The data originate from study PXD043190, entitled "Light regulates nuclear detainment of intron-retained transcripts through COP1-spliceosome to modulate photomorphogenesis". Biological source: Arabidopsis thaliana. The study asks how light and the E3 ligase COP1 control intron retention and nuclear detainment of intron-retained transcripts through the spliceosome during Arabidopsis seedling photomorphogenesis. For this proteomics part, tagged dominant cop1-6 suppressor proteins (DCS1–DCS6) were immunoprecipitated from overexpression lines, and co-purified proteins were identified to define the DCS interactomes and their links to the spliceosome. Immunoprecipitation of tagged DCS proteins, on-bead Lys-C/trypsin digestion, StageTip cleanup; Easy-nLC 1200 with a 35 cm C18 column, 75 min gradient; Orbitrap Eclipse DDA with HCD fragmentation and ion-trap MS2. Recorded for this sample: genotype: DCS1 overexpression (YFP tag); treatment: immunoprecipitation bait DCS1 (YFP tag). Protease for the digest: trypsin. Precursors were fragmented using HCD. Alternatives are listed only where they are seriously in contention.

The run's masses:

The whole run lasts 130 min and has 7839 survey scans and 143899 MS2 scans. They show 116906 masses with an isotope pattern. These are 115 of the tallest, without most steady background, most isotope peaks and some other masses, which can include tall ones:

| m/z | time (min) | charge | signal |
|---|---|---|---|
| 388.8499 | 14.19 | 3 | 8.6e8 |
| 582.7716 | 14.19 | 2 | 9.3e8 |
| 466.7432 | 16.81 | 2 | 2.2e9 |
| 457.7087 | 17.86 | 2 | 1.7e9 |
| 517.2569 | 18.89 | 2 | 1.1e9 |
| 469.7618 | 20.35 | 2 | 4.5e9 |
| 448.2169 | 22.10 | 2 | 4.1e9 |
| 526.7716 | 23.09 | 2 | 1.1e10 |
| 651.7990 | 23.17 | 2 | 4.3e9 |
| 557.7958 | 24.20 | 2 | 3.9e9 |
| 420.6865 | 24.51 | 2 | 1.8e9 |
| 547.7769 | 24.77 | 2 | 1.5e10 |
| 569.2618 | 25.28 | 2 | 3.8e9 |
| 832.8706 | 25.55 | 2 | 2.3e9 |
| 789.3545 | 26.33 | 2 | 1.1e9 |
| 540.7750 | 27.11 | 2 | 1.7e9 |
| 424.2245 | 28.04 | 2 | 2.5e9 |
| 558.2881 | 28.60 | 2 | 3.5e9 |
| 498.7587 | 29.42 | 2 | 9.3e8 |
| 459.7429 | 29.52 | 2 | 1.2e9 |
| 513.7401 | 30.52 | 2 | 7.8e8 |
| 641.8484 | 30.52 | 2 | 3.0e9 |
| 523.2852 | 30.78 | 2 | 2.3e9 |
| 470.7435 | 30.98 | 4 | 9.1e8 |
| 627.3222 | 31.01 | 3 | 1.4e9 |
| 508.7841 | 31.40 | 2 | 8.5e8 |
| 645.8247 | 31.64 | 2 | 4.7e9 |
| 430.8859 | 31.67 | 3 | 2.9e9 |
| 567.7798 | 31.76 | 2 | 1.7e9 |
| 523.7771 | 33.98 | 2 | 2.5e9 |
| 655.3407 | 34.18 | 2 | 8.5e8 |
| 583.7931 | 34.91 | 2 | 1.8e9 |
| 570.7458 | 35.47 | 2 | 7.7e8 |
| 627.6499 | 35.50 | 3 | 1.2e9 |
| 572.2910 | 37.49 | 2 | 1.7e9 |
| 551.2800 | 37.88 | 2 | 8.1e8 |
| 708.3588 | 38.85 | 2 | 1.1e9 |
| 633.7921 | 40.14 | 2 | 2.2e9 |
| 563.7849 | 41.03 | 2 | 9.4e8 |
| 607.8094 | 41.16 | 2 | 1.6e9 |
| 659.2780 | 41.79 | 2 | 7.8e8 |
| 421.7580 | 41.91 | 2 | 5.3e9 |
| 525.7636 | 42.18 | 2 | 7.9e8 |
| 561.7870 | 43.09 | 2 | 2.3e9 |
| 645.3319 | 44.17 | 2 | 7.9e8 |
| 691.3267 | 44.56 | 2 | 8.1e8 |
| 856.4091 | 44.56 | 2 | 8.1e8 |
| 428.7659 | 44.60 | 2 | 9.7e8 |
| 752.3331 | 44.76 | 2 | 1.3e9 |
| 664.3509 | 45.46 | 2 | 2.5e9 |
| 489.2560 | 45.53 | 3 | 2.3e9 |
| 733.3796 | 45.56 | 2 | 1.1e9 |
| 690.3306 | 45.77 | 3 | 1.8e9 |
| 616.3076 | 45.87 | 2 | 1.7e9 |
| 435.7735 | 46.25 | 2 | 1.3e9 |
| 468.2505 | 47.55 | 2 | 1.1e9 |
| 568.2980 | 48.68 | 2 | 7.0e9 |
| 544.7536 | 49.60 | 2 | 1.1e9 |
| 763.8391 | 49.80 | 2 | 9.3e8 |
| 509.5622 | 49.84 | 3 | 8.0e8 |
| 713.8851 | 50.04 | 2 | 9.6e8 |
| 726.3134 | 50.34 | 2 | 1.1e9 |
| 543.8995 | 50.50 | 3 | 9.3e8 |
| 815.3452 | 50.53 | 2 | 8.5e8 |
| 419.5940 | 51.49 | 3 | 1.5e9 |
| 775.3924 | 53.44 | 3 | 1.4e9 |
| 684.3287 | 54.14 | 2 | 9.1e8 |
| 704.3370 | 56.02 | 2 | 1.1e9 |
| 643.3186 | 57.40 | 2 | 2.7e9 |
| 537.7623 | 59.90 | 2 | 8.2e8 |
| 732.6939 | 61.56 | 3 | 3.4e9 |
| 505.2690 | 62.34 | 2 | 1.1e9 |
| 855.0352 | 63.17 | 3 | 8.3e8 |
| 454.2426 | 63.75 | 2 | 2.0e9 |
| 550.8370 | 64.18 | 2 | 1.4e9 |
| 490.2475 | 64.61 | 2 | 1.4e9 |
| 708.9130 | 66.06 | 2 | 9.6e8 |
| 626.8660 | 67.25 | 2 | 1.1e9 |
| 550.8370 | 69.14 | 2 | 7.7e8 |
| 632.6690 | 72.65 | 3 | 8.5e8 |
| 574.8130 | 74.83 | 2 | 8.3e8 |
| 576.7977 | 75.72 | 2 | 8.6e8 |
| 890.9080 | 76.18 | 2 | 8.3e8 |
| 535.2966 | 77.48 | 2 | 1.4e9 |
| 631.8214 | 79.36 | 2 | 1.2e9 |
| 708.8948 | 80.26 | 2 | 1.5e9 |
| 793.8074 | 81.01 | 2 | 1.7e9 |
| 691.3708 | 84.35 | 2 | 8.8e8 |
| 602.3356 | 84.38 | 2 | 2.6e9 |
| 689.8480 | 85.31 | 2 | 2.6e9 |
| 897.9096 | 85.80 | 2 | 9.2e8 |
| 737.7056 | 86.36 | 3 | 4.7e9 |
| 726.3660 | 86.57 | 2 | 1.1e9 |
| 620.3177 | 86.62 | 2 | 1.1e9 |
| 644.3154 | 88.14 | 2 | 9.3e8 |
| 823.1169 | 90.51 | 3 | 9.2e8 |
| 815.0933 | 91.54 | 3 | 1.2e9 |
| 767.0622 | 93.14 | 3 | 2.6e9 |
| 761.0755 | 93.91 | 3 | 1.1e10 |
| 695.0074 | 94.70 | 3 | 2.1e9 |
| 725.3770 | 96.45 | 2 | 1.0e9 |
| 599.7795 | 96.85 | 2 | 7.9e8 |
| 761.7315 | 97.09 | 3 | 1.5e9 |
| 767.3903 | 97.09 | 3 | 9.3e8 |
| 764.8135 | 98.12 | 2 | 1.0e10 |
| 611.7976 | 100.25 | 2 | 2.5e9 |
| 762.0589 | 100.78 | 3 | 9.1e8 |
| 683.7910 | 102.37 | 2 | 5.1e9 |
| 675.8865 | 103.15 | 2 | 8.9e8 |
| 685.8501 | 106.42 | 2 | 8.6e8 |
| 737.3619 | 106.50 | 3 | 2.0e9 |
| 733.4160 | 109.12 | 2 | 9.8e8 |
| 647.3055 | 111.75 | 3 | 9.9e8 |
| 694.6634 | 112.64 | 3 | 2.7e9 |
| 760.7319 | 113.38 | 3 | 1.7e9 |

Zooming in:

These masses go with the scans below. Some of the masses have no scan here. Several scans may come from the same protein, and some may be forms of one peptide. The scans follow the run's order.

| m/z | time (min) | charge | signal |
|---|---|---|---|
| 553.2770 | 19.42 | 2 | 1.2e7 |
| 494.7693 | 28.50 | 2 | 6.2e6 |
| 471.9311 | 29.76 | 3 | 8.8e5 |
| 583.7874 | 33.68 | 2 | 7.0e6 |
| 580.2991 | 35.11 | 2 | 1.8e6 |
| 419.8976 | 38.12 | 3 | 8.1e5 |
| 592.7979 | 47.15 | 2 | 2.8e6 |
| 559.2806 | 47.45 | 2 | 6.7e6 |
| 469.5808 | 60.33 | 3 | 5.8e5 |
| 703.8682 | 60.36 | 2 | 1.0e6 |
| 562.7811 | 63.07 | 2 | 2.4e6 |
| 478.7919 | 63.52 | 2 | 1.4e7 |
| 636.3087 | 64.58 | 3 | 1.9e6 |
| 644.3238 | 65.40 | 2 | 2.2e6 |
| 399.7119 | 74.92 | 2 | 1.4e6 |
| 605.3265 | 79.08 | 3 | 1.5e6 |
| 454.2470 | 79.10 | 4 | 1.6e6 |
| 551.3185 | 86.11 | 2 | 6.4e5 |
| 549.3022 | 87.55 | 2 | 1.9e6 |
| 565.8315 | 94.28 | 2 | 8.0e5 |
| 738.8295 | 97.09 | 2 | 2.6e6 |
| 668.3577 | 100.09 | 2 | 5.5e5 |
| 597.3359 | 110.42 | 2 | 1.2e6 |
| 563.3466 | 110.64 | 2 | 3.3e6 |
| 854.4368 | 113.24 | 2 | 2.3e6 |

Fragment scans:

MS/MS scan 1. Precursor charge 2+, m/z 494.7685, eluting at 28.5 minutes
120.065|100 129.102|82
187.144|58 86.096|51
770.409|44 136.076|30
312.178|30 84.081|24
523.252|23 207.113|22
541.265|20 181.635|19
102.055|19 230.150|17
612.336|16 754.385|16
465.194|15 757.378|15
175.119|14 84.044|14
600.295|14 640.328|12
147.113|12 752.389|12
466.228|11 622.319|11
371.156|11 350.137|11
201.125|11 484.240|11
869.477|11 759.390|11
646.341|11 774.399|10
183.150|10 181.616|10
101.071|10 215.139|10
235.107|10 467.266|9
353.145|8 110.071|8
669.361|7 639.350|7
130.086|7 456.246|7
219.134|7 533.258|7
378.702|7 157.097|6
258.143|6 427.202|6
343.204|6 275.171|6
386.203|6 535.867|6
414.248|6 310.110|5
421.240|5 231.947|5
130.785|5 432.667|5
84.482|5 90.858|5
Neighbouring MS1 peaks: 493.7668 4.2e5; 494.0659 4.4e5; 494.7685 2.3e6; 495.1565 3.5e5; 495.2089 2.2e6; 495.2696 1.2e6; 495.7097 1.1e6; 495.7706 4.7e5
Candidate sequences:
1) TLQLEEQK 0.85
2) something else 0.15
Marked peaks:
| m/z | ion |
|---|---|
| 84.044 | Imm-E-H2O |
| 84.081 | Imm-K-NH3 |
| 86.096 | Imm-L/I |
| 101.071 | Imm-Q |
| 102.055 | Imm-E |
| 129.102 | y(1)-H2O |
| 130.086 | y(1)-NH3 |
| 147.113 | y(1) |
| 187.144 | a(2) |
| 215.139 | b(2) |
| 258.143 | y(2)-NH3 |
| 275.171 | y(2) |
| 378.702 | y(6)-H2O++ |
| 386.203 | y(3)-H2O |
| 533.258 | y(4) |
| 646.341 | y(5) |
| 757.378 | y(6)-NH3 |
| 774.399 | y(6) |
| 869.477 | y(7)-H2O |

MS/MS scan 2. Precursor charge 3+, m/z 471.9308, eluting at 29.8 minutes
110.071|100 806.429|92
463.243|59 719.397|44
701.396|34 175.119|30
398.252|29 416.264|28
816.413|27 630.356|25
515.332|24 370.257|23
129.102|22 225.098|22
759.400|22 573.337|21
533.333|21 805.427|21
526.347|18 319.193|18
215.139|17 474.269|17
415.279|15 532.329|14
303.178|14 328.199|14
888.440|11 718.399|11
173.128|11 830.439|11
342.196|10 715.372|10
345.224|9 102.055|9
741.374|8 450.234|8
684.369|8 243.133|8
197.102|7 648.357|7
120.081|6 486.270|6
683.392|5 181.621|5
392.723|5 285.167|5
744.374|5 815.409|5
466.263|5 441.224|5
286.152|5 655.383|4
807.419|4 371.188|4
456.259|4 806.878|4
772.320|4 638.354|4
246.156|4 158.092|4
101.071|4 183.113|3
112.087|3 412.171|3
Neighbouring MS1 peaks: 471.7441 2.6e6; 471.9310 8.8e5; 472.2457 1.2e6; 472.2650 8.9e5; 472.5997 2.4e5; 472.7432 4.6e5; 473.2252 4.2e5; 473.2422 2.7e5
Candidate sequences:
1) RAGLKEEDVLQR 0.99
Marked peaks:
| m/z | ion |
|---|---|
| 101.071 | Imm-Q |
| 102.055 | Imm-E |
| 112.087 | Imm-R-NH3 |
| 158.092 | y(1)-NH3 |
| 175.119 | y(1) |
| 285.167 | b(3) |
| 286.152 | y(2)-NH3 |
| 303.178 | y(2) |
| 319.193 | b(6)-H2O++ |
| 328.199 | b(6)++ |
| 370.257 | a(4) |
| 392.723 | b(7)++ |
| 398.252 | b(4) |
| 416.264 | y(3) |
| 441.224 | b(8)-H2O++ |
| 450.234 | b(8)++ |
| 466.263 | precursor-NH3+++ |
| 515.332 | y(4) |
| 526.347 | b(5) |
| 630.356 | y(5) |
| 638.354 | b(6)-NH3 |
| 655.383 | b(6) |
| 759.400 | y(6) |
| 888.440 | y(7) |

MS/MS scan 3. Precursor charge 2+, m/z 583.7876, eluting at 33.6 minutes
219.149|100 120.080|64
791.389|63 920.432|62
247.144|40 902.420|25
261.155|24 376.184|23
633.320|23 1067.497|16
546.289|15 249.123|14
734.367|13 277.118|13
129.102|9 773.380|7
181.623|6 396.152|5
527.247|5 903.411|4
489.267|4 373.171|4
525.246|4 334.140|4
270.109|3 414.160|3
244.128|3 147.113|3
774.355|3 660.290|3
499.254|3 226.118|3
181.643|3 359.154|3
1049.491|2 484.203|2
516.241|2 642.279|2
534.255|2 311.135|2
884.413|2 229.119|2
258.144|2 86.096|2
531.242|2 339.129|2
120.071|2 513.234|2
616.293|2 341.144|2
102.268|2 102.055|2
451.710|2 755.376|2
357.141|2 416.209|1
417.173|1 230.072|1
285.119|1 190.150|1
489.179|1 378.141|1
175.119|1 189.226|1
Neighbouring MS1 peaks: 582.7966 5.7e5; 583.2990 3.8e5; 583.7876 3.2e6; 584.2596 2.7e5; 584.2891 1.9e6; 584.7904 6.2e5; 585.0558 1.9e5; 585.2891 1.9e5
Candidate sequences:
1) VFEGTSGIDNK 0.99
Marked peaks:
| m/z | ion |
|---|---|
| 86.096 | Imm-L/I |
| 102.055 | Imm-E |
| 120.080 | Imm-F |
| 129.102 | y(1)-H2O |
| 147.113 | y(1) |
| 219.149 | a(2) |
| 229.119 | int. ID |
| 244.128 | y(2)-NH3 |
| 247.144 | b(2) |
| 249.123 | int. FE-CO |
| 258.144 | int. SGI |
| 261.155 | y(2) |
| 277.118 | int. FE |
| 334.140 | int. FEG |
| 359.154 | y(3)-NH3 |
| 373.171 | int. SGID |
| 376.184 | b(3) |
| 451.710 | y(9)-H2O++ |
| 489.267 | y(4) |
| 516.241 | b(5)-H2O |
| 525.246 | y(10)-H2O++ |
| 534.255 | b(5) |
| 546.289 | y(5) |
| 616.293 | y(6)-NH3 |
| 633.320 | y(6) |
| 734.367 | y(7) |
| 773.380 | b(8)-H2O |
| 774.355 | y(8)-NH3 |
| 791.389 | b(8) |
| 902.420 | y(9)-H2O |
| 903.411 | y(9)-NH3 |
| 920.432 | y(9) |
| 1049.491 | y(10)-H2O |
| 1067.497 | y(10) |

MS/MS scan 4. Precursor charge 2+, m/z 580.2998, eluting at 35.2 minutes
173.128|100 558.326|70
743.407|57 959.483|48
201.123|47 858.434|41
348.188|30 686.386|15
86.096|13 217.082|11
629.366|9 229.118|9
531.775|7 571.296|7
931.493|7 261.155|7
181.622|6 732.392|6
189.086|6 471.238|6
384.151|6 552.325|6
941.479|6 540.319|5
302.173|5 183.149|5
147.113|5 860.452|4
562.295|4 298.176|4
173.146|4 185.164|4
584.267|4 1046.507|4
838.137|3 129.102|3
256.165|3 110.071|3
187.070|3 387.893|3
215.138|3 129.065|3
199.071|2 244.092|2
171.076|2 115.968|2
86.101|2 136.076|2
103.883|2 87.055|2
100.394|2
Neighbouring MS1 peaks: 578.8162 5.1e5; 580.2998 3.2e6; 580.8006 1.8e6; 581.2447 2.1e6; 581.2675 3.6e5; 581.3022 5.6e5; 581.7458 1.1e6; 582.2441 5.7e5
Candidate sequences:
1) SLTDGGAPISGGK 0.99
Marked peaks:
| m/z | ion |
|---|---|
| 86.096 | Imm-L/I |
| 129.065 | int. GA |
| 129.102 | y(1)-H2O |
| 147.113 | y(1) |
| 173.128 | a(2) |
| 189.086 | int. TD-CO |
| 199.071 | int. TD-H2O |
| 201.123 | b(2) |
| 215.138 | int. LT |
| 217.082 | int. TD |
| 261.155 | y(3) |
| 298.176 | int. PIS |
| 302.173 | b(3) |
| 348.188 | y(4) |
| 471.238 | y(11)-H2O++ |
| 540.319 | y(6)-H2O |
| 558.326 | y(6) |
| 571.296 | precursor-H2O++ |
| 584.267 | b(7)-H2O |
| 629.366 | y(7) |
| 686.386 | y(8) |
| 743.407 | y(9) |
| 858.434 | y(10) |
| 941.479 | y(11)-H2O |
| 959.483 | y(11) |

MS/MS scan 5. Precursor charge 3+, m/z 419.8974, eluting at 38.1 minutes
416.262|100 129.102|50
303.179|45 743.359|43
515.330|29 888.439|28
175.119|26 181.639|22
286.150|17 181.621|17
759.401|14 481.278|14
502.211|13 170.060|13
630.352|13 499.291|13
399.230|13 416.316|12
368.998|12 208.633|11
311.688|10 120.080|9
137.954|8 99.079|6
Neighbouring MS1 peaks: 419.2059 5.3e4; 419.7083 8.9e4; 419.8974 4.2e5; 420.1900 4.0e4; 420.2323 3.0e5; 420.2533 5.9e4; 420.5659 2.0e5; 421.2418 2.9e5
Against scan 2, the neutral mass is about 156.10 Da lighter. Recurring here: scan 2's y(1), y(2), y(3), y(4), y(5), y(6) and y(7). Moved by the same mass: scan 2's b(6) to 499.291 (b(5) here).
Candidate sequences:
1) AGLKEEDVLQR 0.99
Marked peaks:
| m/z | ion |
|---|---|
| 175.119 | y(1) |
| 208.633 | y(3)++ |
| 286.150 | y(2)-NH3 |
| 303.179 | y(2) |
| 399.230 | y(3)-NH3 |
| 416.262 | y(3) |
| 481.278 | b(5)-H2O |
| 499.291 | b(5) |
| 502.211 | int. KEED |
| 515.330 | y(4) |
| 630.352 | y(5) |
| 743.359 | b(7) |
| 759.401 | y(6) |
| 888.439 | y(7) |

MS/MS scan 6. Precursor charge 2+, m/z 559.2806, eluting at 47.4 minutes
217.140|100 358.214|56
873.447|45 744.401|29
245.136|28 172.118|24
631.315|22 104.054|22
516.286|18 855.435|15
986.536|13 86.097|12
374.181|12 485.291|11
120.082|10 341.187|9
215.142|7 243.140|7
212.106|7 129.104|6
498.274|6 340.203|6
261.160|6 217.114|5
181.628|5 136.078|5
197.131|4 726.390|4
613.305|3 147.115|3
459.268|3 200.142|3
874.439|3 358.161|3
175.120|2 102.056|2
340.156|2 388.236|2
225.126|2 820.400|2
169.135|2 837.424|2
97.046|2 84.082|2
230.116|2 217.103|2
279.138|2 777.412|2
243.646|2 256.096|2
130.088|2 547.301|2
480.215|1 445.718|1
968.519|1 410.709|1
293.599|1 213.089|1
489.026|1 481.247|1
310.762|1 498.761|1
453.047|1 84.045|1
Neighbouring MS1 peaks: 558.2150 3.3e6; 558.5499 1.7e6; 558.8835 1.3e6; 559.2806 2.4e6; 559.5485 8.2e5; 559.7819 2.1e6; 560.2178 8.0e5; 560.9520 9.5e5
Candidate sequences:
1) MLELDGTPNK 0.99
Marked peaks:
| m/z | ion |
|---|---|
| 84.045 | Imm-E-H2O |
| 84.082 | Imm-K-NH3 |
| 86.097 | Imm-L/I |
| 102.056 | Imm-E |
| 104.054 | Imm-M |
| 129.104 | y(1)-H2O |
| 130.088 | y(1)-NH3 |
| 147.115 | y(1) |
| 212.106 | int. PN |
| 215.142 | int. LE-CO |
| 217.140 | a(2) |
| 225.126 | int. LE-H2O |
| 243.140 | int. LE |
| 245.136 | b(2) |
| 261.160 | y(2) |
| 340.203 | y(3)-H2O |
| 341.187 | y(3)-NH3 |
| 358.214 | y(3) |
| 374.181 | b(3) |
| 459.268 | y(4) |
| 498.274 | y(5)-H2O |
| 516.286 | y(5) |
| 613.305 | y(6)-H2O |
| 631.315 | y(6) |
| 726.390 | y(7)-H2O |
| 744.401 | y(7) |
| 855.435 | y(8)-H2O |
| 873.447 | y(8) |
| 968.519 | y(9)-H2O |
| 986.536 | y(9) |

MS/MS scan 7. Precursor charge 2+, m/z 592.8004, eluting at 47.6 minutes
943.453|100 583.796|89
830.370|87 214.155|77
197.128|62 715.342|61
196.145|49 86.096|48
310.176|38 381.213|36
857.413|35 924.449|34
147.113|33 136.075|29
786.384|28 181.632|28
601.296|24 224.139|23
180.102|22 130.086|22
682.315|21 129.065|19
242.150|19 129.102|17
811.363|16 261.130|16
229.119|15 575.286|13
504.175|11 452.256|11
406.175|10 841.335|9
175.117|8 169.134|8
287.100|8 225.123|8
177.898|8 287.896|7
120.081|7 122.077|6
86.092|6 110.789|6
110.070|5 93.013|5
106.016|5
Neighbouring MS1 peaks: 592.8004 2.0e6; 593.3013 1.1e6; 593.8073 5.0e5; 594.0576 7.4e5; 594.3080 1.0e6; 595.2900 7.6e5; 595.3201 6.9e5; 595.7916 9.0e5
Candidate sequences:
1) QILDNGYAYK 0.99
Marked peaks:
| m/z | ion |
|---|---|
| 86.096 | Imm-L/I |
| 129.102 | y(1)-H2O |
| 130.086 | y(1)-NH3 |
| 136.075 | Imm-Y |
| 147.113 | y(1) |
| 214.155 | a(2) |
| 224.139 | b(2)-H2O |
| 225.123 | b(2)-NH3 |
| 229.119 | int. LD |
| 242.150 | b(2) |
| 287.100 | int. DNG |
| 310.176 | y(2) |
| 381.213 | y(3) |
| 406.175 | int. NGYA |
| 583.796 | precursor-H2O++ |
| 601.296 | y(5) |
| 715.342 | y(6) |
| 786.384 | b(7)-H2O |
| 830.370 | y(7) |
| 857.413 | b(8)-H2O |
| 943.453 | y(8) |

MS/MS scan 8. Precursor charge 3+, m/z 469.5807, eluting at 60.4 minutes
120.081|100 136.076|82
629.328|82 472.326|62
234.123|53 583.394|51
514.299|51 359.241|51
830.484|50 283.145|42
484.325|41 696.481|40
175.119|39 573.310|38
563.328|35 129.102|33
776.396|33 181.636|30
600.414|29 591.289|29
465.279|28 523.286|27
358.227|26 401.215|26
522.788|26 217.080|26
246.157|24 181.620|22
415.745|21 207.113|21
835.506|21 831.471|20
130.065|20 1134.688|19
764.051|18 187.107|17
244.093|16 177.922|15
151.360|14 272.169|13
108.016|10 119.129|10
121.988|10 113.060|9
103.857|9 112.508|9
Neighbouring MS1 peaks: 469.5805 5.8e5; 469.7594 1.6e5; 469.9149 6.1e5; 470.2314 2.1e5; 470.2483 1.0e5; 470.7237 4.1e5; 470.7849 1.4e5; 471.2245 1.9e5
Candidate sequences:
1) NFTDVDDKIIAR 0.99
Marked peaks:
| m/z | ion |
|---|---|
| 120.081 | Imm-F |
| 175.119 | y(1) |
| 234.123 | a(2) |
| 246.157 | y(2) |
| 358.227 | y(6)++ |
| 359.241 | y(3) |
| 415.745 | y(7)++ |
| 465.279 | y(8)++ |
| 472.326 | y(4) |
| 522.788 | y(9)++ |
| 523.286 | y(9)++ isotope |
| 573.310 | y(10)++ |
| 583.394 | y(5)-NH3 |
| 600.414 | y(5) |
| 830.484 | y(7) |

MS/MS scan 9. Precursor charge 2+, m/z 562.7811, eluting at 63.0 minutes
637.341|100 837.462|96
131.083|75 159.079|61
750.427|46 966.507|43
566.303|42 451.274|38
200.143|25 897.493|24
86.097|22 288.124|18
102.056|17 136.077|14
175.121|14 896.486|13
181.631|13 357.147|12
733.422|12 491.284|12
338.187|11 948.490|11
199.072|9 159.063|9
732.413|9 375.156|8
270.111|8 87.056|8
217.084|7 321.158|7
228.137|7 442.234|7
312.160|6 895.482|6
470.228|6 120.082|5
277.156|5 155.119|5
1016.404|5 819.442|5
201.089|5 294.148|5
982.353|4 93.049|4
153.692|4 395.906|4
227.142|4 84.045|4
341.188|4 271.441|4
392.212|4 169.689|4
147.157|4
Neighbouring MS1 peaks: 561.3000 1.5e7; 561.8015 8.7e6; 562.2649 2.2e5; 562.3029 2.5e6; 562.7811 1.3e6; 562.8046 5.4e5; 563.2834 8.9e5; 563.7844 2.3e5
Candidate sequences:
1) SAESLADLYR 0.99
Marked peaks:
| m/z | ion |
|---|---|
| 84.045 | Imm-E-H2O |
| 86.097 | Imm-L/I |
| 102.056 | Imm-E |
| 131.083 | a(2) |
| 136.077 | Imm-Y |
| 159.079 | b(2) |
| 175.121 | y(1) |
| 201.089 | int. AE |
| 217.084 | int. ES |
| 270.111 | b(3)-H2O |
| 288.124 | b(3) |
| 321.158 | y(2)-NH3 |
| 338.187 | y(2) |
| 357.147 | b(4)-H2O |
| 375.156 | b(4) |
| 451.274 | y(3) |
| 470.228 | b(5)-H2O |
| 566.303 | y(4) |
| 637.341 | y(5) |
| 732.413 | y(6)-H2O |
| 750.427 | y(6) |
| 837.462 | y(7) |
| 948.490 | y(8)-H2O |
| 966.507 | y(8) |

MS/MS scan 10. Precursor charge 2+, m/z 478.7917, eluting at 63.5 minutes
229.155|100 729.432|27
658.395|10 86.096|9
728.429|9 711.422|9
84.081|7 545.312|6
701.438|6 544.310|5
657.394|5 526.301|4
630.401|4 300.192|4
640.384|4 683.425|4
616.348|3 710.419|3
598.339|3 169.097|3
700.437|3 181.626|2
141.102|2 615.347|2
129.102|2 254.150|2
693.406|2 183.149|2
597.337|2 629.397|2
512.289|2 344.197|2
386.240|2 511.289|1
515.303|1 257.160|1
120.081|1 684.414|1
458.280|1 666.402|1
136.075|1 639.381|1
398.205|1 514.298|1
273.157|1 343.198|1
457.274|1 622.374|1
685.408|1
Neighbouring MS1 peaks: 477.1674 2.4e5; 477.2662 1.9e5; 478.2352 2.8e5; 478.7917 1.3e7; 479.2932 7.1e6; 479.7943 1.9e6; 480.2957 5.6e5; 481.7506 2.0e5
Candidate sequences:
1) KGSITQIPI 0.95
Marked peaks:
| m/z | ion |
|---|---|
| 84.081 | Imm-K-NH3 |
| 86.096 | Imm-L/I |
| 169.097 | b(2)-NH3 |
| 229.155 | y(2) |
| 273.157 | b(3) |
| 343.198 | int. ITQ |
| 386.240 | b(4) |
| 597.337 | b(6)-H2O |
| 615.347 | b(6) |
| 700.437 | a(7) |
| 710.419 | b(7)-H2O |
| 728.429 | b(7) |

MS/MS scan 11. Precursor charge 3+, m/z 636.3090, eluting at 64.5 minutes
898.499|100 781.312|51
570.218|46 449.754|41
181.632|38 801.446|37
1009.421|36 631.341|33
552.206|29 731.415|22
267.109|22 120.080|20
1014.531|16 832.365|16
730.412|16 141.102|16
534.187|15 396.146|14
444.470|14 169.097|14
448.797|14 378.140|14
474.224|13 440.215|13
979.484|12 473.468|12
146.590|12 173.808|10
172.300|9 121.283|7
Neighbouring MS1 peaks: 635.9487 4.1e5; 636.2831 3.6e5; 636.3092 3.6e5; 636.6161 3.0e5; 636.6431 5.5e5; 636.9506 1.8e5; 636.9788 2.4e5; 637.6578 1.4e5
Candidate sequences:
1) HEESSPNLDPAVEVVER 0.99
Marked peaks:
| m/z | ion |
|---|---|
| 141.102 | int. PA-CO |
| 169.097 | int. PA |
| 267.109 | b(2) |
| 378.140 | b(3)-H2O |
| 440.215 | int. PNLD |
| 449.754 | y(8)++ |
| 552.206 | b(5)-H2O |
| 570.218 | b(5) |
| 631.341 | y(5) |
| 730.412 | y(6) |
| 781.312 | b(7) |
| 801.446 | y(7) |
| 898.499 | y(8) |
| 1009.421 | b(9) |

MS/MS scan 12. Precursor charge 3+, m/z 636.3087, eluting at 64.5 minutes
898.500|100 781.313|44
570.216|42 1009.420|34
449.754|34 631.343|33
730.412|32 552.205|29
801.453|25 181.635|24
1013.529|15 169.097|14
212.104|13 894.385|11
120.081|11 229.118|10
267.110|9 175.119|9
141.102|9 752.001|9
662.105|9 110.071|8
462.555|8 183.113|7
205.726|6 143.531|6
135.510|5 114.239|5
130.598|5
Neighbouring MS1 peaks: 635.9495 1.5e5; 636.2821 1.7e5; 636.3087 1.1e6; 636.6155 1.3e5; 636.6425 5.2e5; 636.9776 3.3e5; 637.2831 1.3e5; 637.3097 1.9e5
The same precursor as scan 11 and at about the same time. Shared peaks include that scan's b(5), b(7), b(9), y(5), y(6), y(7), y(8) and y(8)++.
Candidate sequences:
1) HEESSPNLDPAVEVVER 0.99
Marked peaks:
| m/z | ion |
|---|---|
| 110.071 | Imm-H |
| 141.102 | int. PA-CO |
| 169.097 | int. PA |
| 175.119 | y(1) |
| 212.104 | int. PN |
| 229.118 | int. LD |
| 267.110 | b(2) |
| 449.754 | y(8)++ |
| 552.205 | b(5)-H2O |
| 570.216 | b(5) |
| 631.343 | y(5) |
| 730.412 | y(6) |
| 781.313 | b(7) |
| 801.453 | y(7) |
| 898.500 | y(8) |
| 1009.420 | b(9) |
| 1013.529 | y(9) |

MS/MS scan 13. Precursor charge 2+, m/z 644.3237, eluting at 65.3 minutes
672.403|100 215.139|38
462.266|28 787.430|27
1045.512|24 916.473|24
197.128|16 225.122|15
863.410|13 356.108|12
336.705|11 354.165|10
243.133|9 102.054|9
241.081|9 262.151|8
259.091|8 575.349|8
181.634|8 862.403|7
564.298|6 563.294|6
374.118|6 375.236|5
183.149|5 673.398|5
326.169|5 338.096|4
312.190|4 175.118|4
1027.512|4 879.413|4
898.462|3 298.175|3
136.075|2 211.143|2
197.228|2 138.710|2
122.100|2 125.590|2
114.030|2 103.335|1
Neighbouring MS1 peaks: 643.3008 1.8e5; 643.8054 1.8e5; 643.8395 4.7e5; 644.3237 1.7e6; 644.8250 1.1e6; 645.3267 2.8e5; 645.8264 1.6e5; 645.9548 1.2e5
Candidate sequences:
1) ELEEDPISLSR 0.99
Marked peaks:
| m/z | ion |
|---|---|
| 102.054 | a(1) |
| 175.118 | y(1) |
| 183.149 | int. PI-CO |
| 211.143 | int. PI |
| 215.139 | a(2) |
| 225.122 | b(2)-H2O |
| 241.081 | int. EE-H2O |
| 243.133 | b(2) |
| 259.091 | int. EE |
| 262.151 | y(2) |
| 298.175 | int. PIS |
| 326.169 | int. DPI |
| 336.705 | y(6)++ |
| 354.165 | b(3)-H2O |
| 356.108 | int. EED-H2O |
| 374.118 | int. EED |
| 375.236 | y(3) |
| 462.266 | y(4) |
| 575.349 | y(5) |
| 672.403 | y(6) |
| 787.430 | y(7) |
| 898.462 | y(8)-H2O |
| 916.473 | y(8) |
| 1027.512 | y(9)-H2O |
| 1045.512 | y(9) |

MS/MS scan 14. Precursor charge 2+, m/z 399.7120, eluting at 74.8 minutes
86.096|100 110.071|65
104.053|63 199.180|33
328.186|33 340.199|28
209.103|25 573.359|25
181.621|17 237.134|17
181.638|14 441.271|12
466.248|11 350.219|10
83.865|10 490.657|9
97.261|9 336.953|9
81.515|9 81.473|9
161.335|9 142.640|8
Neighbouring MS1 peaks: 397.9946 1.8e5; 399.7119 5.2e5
Candidate sequences: no reliable match

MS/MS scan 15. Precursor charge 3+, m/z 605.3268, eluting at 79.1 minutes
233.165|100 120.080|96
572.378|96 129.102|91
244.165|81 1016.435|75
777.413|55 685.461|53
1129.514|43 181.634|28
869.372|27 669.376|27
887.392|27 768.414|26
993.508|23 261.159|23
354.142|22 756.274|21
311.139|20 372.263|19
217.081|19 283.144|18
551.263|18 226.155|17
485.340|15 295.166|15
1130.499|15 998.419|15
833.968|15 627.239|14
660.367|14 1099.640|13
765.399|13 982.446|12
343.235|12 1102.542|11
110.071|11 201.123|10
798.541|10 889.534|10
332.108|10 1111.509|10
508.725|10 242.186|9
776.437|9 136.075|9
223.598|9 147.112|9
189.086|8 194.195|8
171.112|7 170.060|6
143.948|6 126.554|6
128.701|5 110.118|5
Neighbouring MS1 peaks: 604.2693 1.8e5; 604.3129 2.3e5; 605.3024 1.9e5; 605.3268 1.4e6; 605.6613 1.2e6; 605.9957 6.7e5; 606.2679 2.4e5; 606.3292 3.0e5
Candidate sequences:
1) FITDHTGDELLSLKPK 0.99
Marked peaks:
| m/z | ion |
|---|---|
| 110.071 | Imm-H |
| 120.080 | Imm-F |
| 129.102 | y(1)-H2O |
| 147.112 | y(1) |
| 189.086 | int. TD-CO |
| 201.123 | int. LS |
| 217.081 | int. TD |
| 226.155 | y(2)-H2O |
| 233.165 | a(2) |
| 242.186 | int. LK |
| 244.165 | y(2) |
| 261.159 | b(2) |
| 343.235 | y(6)++ |
| 354.142 | int. TDH |
| 372.263 | y(3) |
| 485.340 | y(4) |
| 508.725 | b(9)++ |
| 572.378 | y(5) |
| 660.367 | y(12)-H2O++ |
| 669.376 | y(12)++ |
| 685.461 | y(6) |
| 768.414 | y(14)-H2O++ |
| 777.413 | y(14)++ |
| 798.541 | y(7) |
| 833.968 | y(15)++ |
| 869.372 | b(8)-H2O |
| 887.392 | b(8) |
| 998.419 | b(9)-H2O |
| 1016.435 | b(9) |
| 1099.640 | y(10) |
| 1111.509 | b(10)-H2O |
| 1129.514 | b(10) |

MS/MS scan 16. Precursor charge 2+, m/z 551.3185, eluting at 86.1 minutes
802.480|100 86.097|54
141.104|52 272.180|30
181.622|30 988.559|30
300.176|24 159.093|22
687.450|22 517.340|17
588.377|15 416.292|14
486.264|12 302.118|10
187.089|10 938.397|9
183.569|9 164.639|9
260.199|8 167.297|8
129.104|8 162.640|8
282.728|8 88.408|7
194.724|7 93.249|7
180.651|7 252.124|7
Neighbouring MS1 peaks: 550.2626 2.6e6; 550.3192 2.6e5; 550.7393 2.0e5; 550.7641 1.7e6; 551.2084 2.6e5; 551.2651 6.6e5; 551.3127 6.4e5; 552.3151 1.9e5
Candidate sequences:
1) IWDVATGVLK 0.99
Marked peaks:
| m/z | ion |
|---|---|
| 86.097 | Imm-L/I |
| 129.104 | y(1)-H2O |
| 159.093 | Imm-W |
| 260.199 | y(2) |
| 272.180 | a(2) |
| 300.176 | b(2) |
| 302.118 | int. WD |
| 416.292 | y(4) |
| 486.264 | y(9)-NH3++ |
| 517.340 | y(5) |
| 588.377 | y(6) |
| 687.450 | y(7) |
| 802.480 | y(8) |
| 988.559 | y(9) |

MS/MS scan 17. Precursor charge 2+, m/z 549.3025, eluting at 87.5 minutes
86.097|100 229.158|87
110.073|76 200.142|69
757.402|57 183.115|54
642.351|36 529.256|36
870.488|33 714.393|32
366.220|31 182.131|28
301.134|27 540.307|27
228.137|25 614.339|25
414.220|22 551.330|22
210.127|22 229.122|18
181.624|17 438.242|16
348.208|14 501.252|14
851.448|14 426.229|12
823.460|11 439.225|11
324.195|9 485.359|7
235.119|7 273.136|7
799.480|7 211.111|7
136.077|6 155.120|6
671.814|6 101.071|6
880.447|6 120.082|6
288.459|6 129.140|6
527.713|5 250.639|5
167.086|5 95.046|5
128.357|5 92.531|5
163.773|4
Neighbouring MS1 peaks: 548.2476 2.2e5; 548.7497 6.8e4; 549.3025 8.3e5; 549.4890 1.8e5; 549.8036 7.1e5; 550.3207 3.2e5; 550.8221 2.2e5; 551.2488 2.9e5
Candidate sequences:
1) QVIDLYHPL 0.99
Marked peaks:
| m/z | ion |
|---|---|
| 86.097 | Imm-L/I |
| 101.071 | a(1) |
| 110.073 | Imm-H |
| 136.077 | Imm-Y |
| 200.142 | a(2) |
| 210.127 | b(2)-H2O |
| 211.111 | b(2)-NH3 |
| 228.137 | b(2) |
| 229.122 | int. ID |
| 229.158 | y(2) |
| 273.136 | int. YH-CO |
| 301.134 | int. YH |
| 324.195 | b(3)-NH3 |
| 348.208 | y(3)-H2O |
| 366.220 | y(3) |
| 414.220 | int. LYH |
| 426.229 | b(7)-H2O++ |
| 438.242 | b(4)-H2O |
| 439.225 | b(4)-NH3 |
| 540.307 | precursor-H2O++ |
| 551.330 | b(5)-H2O |
| 714.393 | b(6)-H2O |
| 757.402 | y(6) |
| 851.448 | b(7)-H2O |
| 870.488 | y(7) |

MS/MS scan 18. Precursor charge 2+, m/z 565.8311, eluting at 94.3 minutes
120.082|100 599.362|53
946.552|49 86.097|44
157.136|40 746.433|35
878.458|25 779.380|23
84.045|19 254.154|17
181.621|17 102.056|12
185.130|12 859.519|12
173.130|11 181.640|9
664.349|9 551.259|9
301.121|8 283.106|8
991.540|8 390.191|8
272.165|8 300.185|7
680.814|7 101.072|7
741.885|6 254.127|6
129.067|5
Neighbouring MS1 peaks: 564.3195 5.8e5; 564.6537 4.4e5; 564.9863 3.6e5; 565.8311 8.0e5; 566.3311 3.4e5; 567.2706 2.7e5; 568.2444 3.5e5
Candidate sequences:
1) AISLFPEVVR 0.80
2) something else 0.20
Marked peaks:
| m/z | ion |
|---|---|
| 84.045 | Imm-E-H2O |
| 86.097 | Imm-L/I |
| 102.056 | Imm-E |
| 120.082 | Imm-F |
| 157.136 | a(2) |
| 185.130 | b(2) |
| 254.154 | b(3)-H2O |
| 272.165 | b(3) |
| 300.185 | y(5)++ |
| 599.362 | y(5) |
| 746.433 | y(6) |
| 859.519 | y(7) |
| 946.552 | y(8) |

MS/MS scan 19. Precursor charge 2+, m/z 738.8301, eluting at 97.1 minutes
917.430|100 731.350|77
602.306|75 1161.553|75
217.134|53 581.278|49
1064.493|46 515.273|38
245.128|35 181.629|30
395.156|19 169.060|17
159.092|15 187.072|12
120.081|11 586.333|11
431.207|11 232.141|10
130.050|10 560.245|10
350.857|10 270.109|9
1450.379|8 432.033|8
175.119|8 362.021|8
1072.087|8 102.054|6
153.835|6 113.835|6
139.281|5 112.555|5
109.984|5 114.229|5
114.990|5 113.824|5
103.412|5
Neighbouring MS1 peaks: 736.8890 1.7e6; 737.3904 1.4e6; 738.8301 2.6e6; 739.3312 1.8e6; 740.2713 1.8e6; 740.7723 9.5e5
Candidate sequences:
1) EGEPFWESPWGR 0.99
Marked peaks:
| m/z | ion |
|---|---|
| 102.054 | a(1) |
| 120.081 | Imm-F |
| 159.092 | Imm-W |
| 169.060 | b(2)-H2O |
| 175.119 | y(1) |
| 187.072 | b(2) |
| 217.134 | int. PF-CO |
| 232.141 | y(2) |
| 245.128 | int. PF |
| 395.156 | b(4)-H2O |
| 431.207 | int. PFW |
| 515.273 | y(4) |
| 581.278 | y(9)++ |
| 602.306 | y(5) |
| 731.350 | y(6) |
| 917.430 | y(7) |
| 1064.493 | y(8) |
| 1161.553 | y(9) |

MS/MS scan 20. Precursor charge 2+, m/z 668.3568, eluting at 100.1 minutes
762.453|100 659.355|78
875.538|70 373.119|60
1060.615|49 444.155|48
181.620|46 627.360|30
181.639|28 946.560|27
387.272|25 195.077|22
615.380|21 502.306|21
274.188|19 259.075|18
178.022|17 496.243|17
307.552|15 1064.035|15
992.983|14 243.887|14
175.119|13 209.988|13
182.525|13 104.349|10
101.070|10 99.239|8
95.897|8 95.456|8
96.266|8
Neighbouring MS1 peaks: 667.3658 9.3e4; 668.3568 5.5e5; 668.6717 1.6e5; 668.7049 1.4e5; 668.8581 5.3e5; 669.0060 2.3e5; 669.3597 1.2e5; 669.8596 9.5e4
Candidate sequences:
1) QM(+15.99)NALFLDLVR 0.99
Marked peaks:
| m/z | ion |
|---|---|
| 101.070 | a(1) |
| 175.119 | y(1) |
| 259.075 | b(2)-NH3 |
| 274.188 | y(2) |
| 373.119 | b(3)-NH3 |
| 387.272 | y(3) |
| 444.155 | b(4)-NH3 |
| 502.306 | y(4) |
| 615.380 | y(5) |
| 659.355 | precursor-H2O++ |
| 762.453 | y(6) |
| 875.538 | y(7) |
| 1060.615 | y(9) |

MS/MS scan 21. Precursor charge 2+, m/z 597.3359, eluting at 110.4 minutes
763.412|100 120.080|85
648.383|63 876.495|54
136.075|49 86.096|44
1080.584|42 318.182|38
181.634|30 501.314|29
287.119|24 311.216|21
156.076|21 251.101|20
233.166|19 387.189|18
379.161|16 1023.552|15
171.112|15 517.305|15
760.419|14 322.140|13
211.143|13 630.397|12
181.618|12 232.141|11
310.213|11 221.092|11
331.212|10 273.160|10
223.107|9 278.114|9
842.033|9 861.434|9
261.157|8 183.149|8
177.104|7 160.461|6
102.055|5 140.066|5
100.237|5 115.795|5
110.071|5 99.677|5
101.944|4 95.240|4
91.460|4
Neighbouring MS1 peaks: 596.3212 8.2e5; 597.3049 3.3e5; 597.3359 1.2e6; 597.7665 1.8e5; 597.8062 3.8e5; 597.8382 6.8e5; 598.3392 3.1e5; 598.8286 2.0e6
Candidate sequences:
1) IGFLDFGIVGR 0.99
Marked peaks:
| m/z | ion |
|---|---|
| 86.096 | Imm-L/I |
| 120.080 | Imm-F |
| 171.112 | b(2) |
| 232.141 | y(2) |
| 318.182 | b(3) |
| 331.212 | y(3) |
| 501.314 | y(5) |
| 648.383 | y(6) |
| 763.412 | y(7) |
| 876.495 | y(8) |
| 1080.584 | y(10) |

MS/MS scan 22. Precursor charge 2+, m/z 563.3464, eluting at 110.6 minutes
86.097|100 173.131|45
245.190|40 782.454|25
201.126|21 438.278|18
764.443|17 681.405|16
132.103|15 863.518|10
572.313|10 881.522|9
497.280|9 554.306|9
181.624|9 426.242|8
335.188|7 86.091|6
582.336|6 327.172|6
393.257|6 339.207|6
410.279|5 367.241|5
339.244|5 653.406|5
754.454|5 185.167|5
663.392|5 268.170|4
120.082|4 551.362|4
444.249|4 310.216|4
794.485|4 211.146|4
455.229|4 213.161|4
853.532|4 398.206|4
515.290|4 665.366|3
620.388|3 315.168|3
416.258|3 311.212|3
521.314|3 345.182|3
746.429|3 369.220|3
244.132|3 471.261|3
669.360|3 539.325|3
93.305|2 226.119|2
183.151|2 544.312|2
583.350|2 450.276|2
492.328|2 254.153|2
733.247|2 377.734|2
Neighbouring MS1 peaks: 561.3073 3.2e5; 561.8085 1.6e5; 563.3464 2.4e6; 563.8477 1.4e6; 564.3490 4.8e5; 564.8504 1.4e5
Candidate sequences:
1) TVSGVAGPLVIL 0.99
Marked peaks:
| m/z | ion |
|---|---|
| 86.097 | Imm-L/I |
| 132.103 | y(1) |
| 173.131 | a(2) |
| 183.151 | int. PL-CO |
| 185.167 | int. LV-CO |
| 201.126 | b(2) |
| 211.146 | int. PL |
| 213.161 | int. LV |
| 244.132 | int. VSG |
| 245.190 | y(2) |
| 268.170 | int. GPL |
| 310.216 | int. PLV |
| 327.172 | b(4)-H2O |
| 339.207 | int. AGPL |
| 345.182 | b(4) |
| 367.241 | int. GPLV |
| 416.258 | a(5) |
| 426.242 | b(5)-H2O |
| 444.249 | b(5) |
| 497.280 | b(6)-H2O |
| 515.290 | b(6) |
| 554.306 | b(7)-H2O |
| 572.313 | b(7) |
| 669.360 | b(8) |
| 754.454 | a(9) |
| 764.443 | b(9)-H2O |
| 782.454 | b(9) |
| 853.532 | a(10) |
| 863.518 | b(10)-H2O |
| 881.522 | b(10) |

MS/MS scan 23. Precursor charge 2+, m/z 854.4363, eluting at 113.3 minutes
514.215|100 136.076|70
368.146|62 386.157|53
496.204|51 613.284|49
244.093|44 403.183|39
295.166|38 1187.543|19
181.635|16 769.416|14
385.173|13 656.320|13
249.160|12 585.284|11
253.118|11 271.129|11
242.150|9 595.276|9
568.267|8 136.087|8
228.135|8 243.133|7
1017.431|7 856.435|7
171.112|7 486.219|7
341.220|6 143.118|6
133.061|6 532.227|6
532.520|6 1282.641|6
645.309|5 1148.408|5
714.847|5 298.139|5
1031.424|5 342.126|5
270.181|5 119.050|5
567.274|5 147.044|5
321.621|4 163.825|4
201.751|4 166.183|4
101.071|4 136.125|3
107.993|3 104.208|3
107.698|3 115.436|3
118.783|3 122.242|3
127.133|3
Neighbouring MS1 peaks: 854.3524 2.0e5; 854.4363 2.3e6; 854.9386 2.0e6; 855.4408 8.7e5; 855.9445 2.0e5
Candidate sequences:
1) AVVGEEALSSEDLLYL 0.99
Marked peaks:
| m/z | ion |
|---|---|
| 136.076 | Imm-Y |
| 143.118 | a(2) |
| 171.112 | b(2) |
| 270.181 | b(3) |
| 295.166 | y(2) |
| 567.274 | b(6)-H2O |
| 585.284 | b(6) |
| 656.320 | b(7) |
| 769.416 | b(8) |
| 856.435 | b(9) |
| 1187.543 | b(12) |
| 1282.641 | b(13)-H2O |

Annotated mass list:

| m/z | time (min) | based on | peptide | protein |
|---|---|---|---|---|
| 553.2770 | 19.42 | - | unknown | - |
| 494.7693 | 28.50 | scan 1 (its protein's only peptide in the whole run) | TLQLEEQK | hypothetical protein (A0A7G2DWC5) (rests on one peptide) |
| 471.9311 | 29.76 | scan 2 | RAGLKEEDVLQR | SYCO |
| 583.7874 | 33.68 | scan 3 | VFEGTSGIDNK | VHA-B2 (or a close relative) |
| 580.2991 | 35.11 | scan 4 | SLTDGGAPISGGK | SYCO |
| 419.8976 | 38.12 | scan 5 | AGLKEEDVLQR | SYCO |
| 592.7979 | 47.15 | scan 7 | QILDNGYAYK | SYCO |
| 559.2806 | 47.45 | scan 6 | MLELDGTPNK | ENO1 |
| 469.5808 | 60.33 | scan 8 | NFTDVDDKIIAR | SYCO |
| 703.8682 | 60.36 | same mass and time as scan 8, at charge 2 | NFTDVDDKIIAR | SYCO |
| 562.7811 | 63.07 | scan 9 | SAESLADLYR | ENO1 |
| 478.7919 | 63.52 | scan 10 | KGSITQIPI | VHA-B2 (or a close relative) |
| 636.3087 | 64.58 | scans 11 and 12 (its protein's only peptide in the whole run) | HEESSPNLDPAVEVVER | RTNLB2 (rests on one peptide) |
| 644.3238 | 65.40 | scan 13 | ELEEDPISLSR | SYCO |
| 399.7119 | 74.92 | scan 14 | unknown | - |
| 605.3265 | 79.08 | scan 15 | FITDHTGDELLSLKPK | At3g03100 |
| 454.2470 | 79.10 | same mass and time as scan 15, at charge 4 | FITDHTGDELLSLKPK | At3g03100 |
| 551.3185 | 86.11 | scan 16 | IWDVATGVLK | PRL1 (or a close relative) |
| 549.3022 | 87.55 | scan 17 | QVIDLYHPL | SYCO |
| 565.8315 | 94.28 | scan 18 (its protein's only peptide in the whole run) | AISLFPEVVR (uncertain) | F23E12.80, if the peptide is right (rests on one peptide) |
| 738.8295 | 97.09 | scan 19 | EGEPFWESPWGR | SYCO |
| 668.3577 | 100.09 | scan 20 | QM(+15.99)NALFLDLVR | At5g05200 |
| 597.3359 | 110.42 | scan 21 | IGFLDFGIVGR | At5g05200 |
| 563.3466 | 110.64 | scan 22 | TVSGVAGPLVIL | VHA-B2 (or a close relative) |
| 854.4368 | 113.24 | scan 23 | AVVGEEALSSEDLLYL | VHA-B2 (or a close relative) |

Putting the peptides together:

- Scans 2, 4, 5, 7, 8, 13, 17 and 19: 8 peptides of Cysteine--tRNA ligase, chloroplastic/mitochondrial (SYCO, F4IPY2). These scans cover residues 51-63, 129-140, 143-153, 190-199, 251-262, 341-349 and 497-508 of its 563 residues.
- Scans 3, 10, 22 and 23: 4 peptides of V-type proton ATPase subunit B2 (VHA-B2, Q9SZN1). These scans cover residues 22-33, 71-81, 322-330 and 414-429 of its 487 residues. Each could also come from a close relative.
- Scans 6 and 9: 2 peptides of Enolase 1, chloroplastic (ENO1, Q9C9C4). These scans cover residues 139-148 and 319-328 of its 477 residues.
- Scans 20 and 21: 2 peptides of Uncharacterized aarF domain-containing protein kinase At5g05200, chloroplastic (At5g05200, Q9ASX5). These scans cover residues 376-386 and 472-482 of its 540 residues.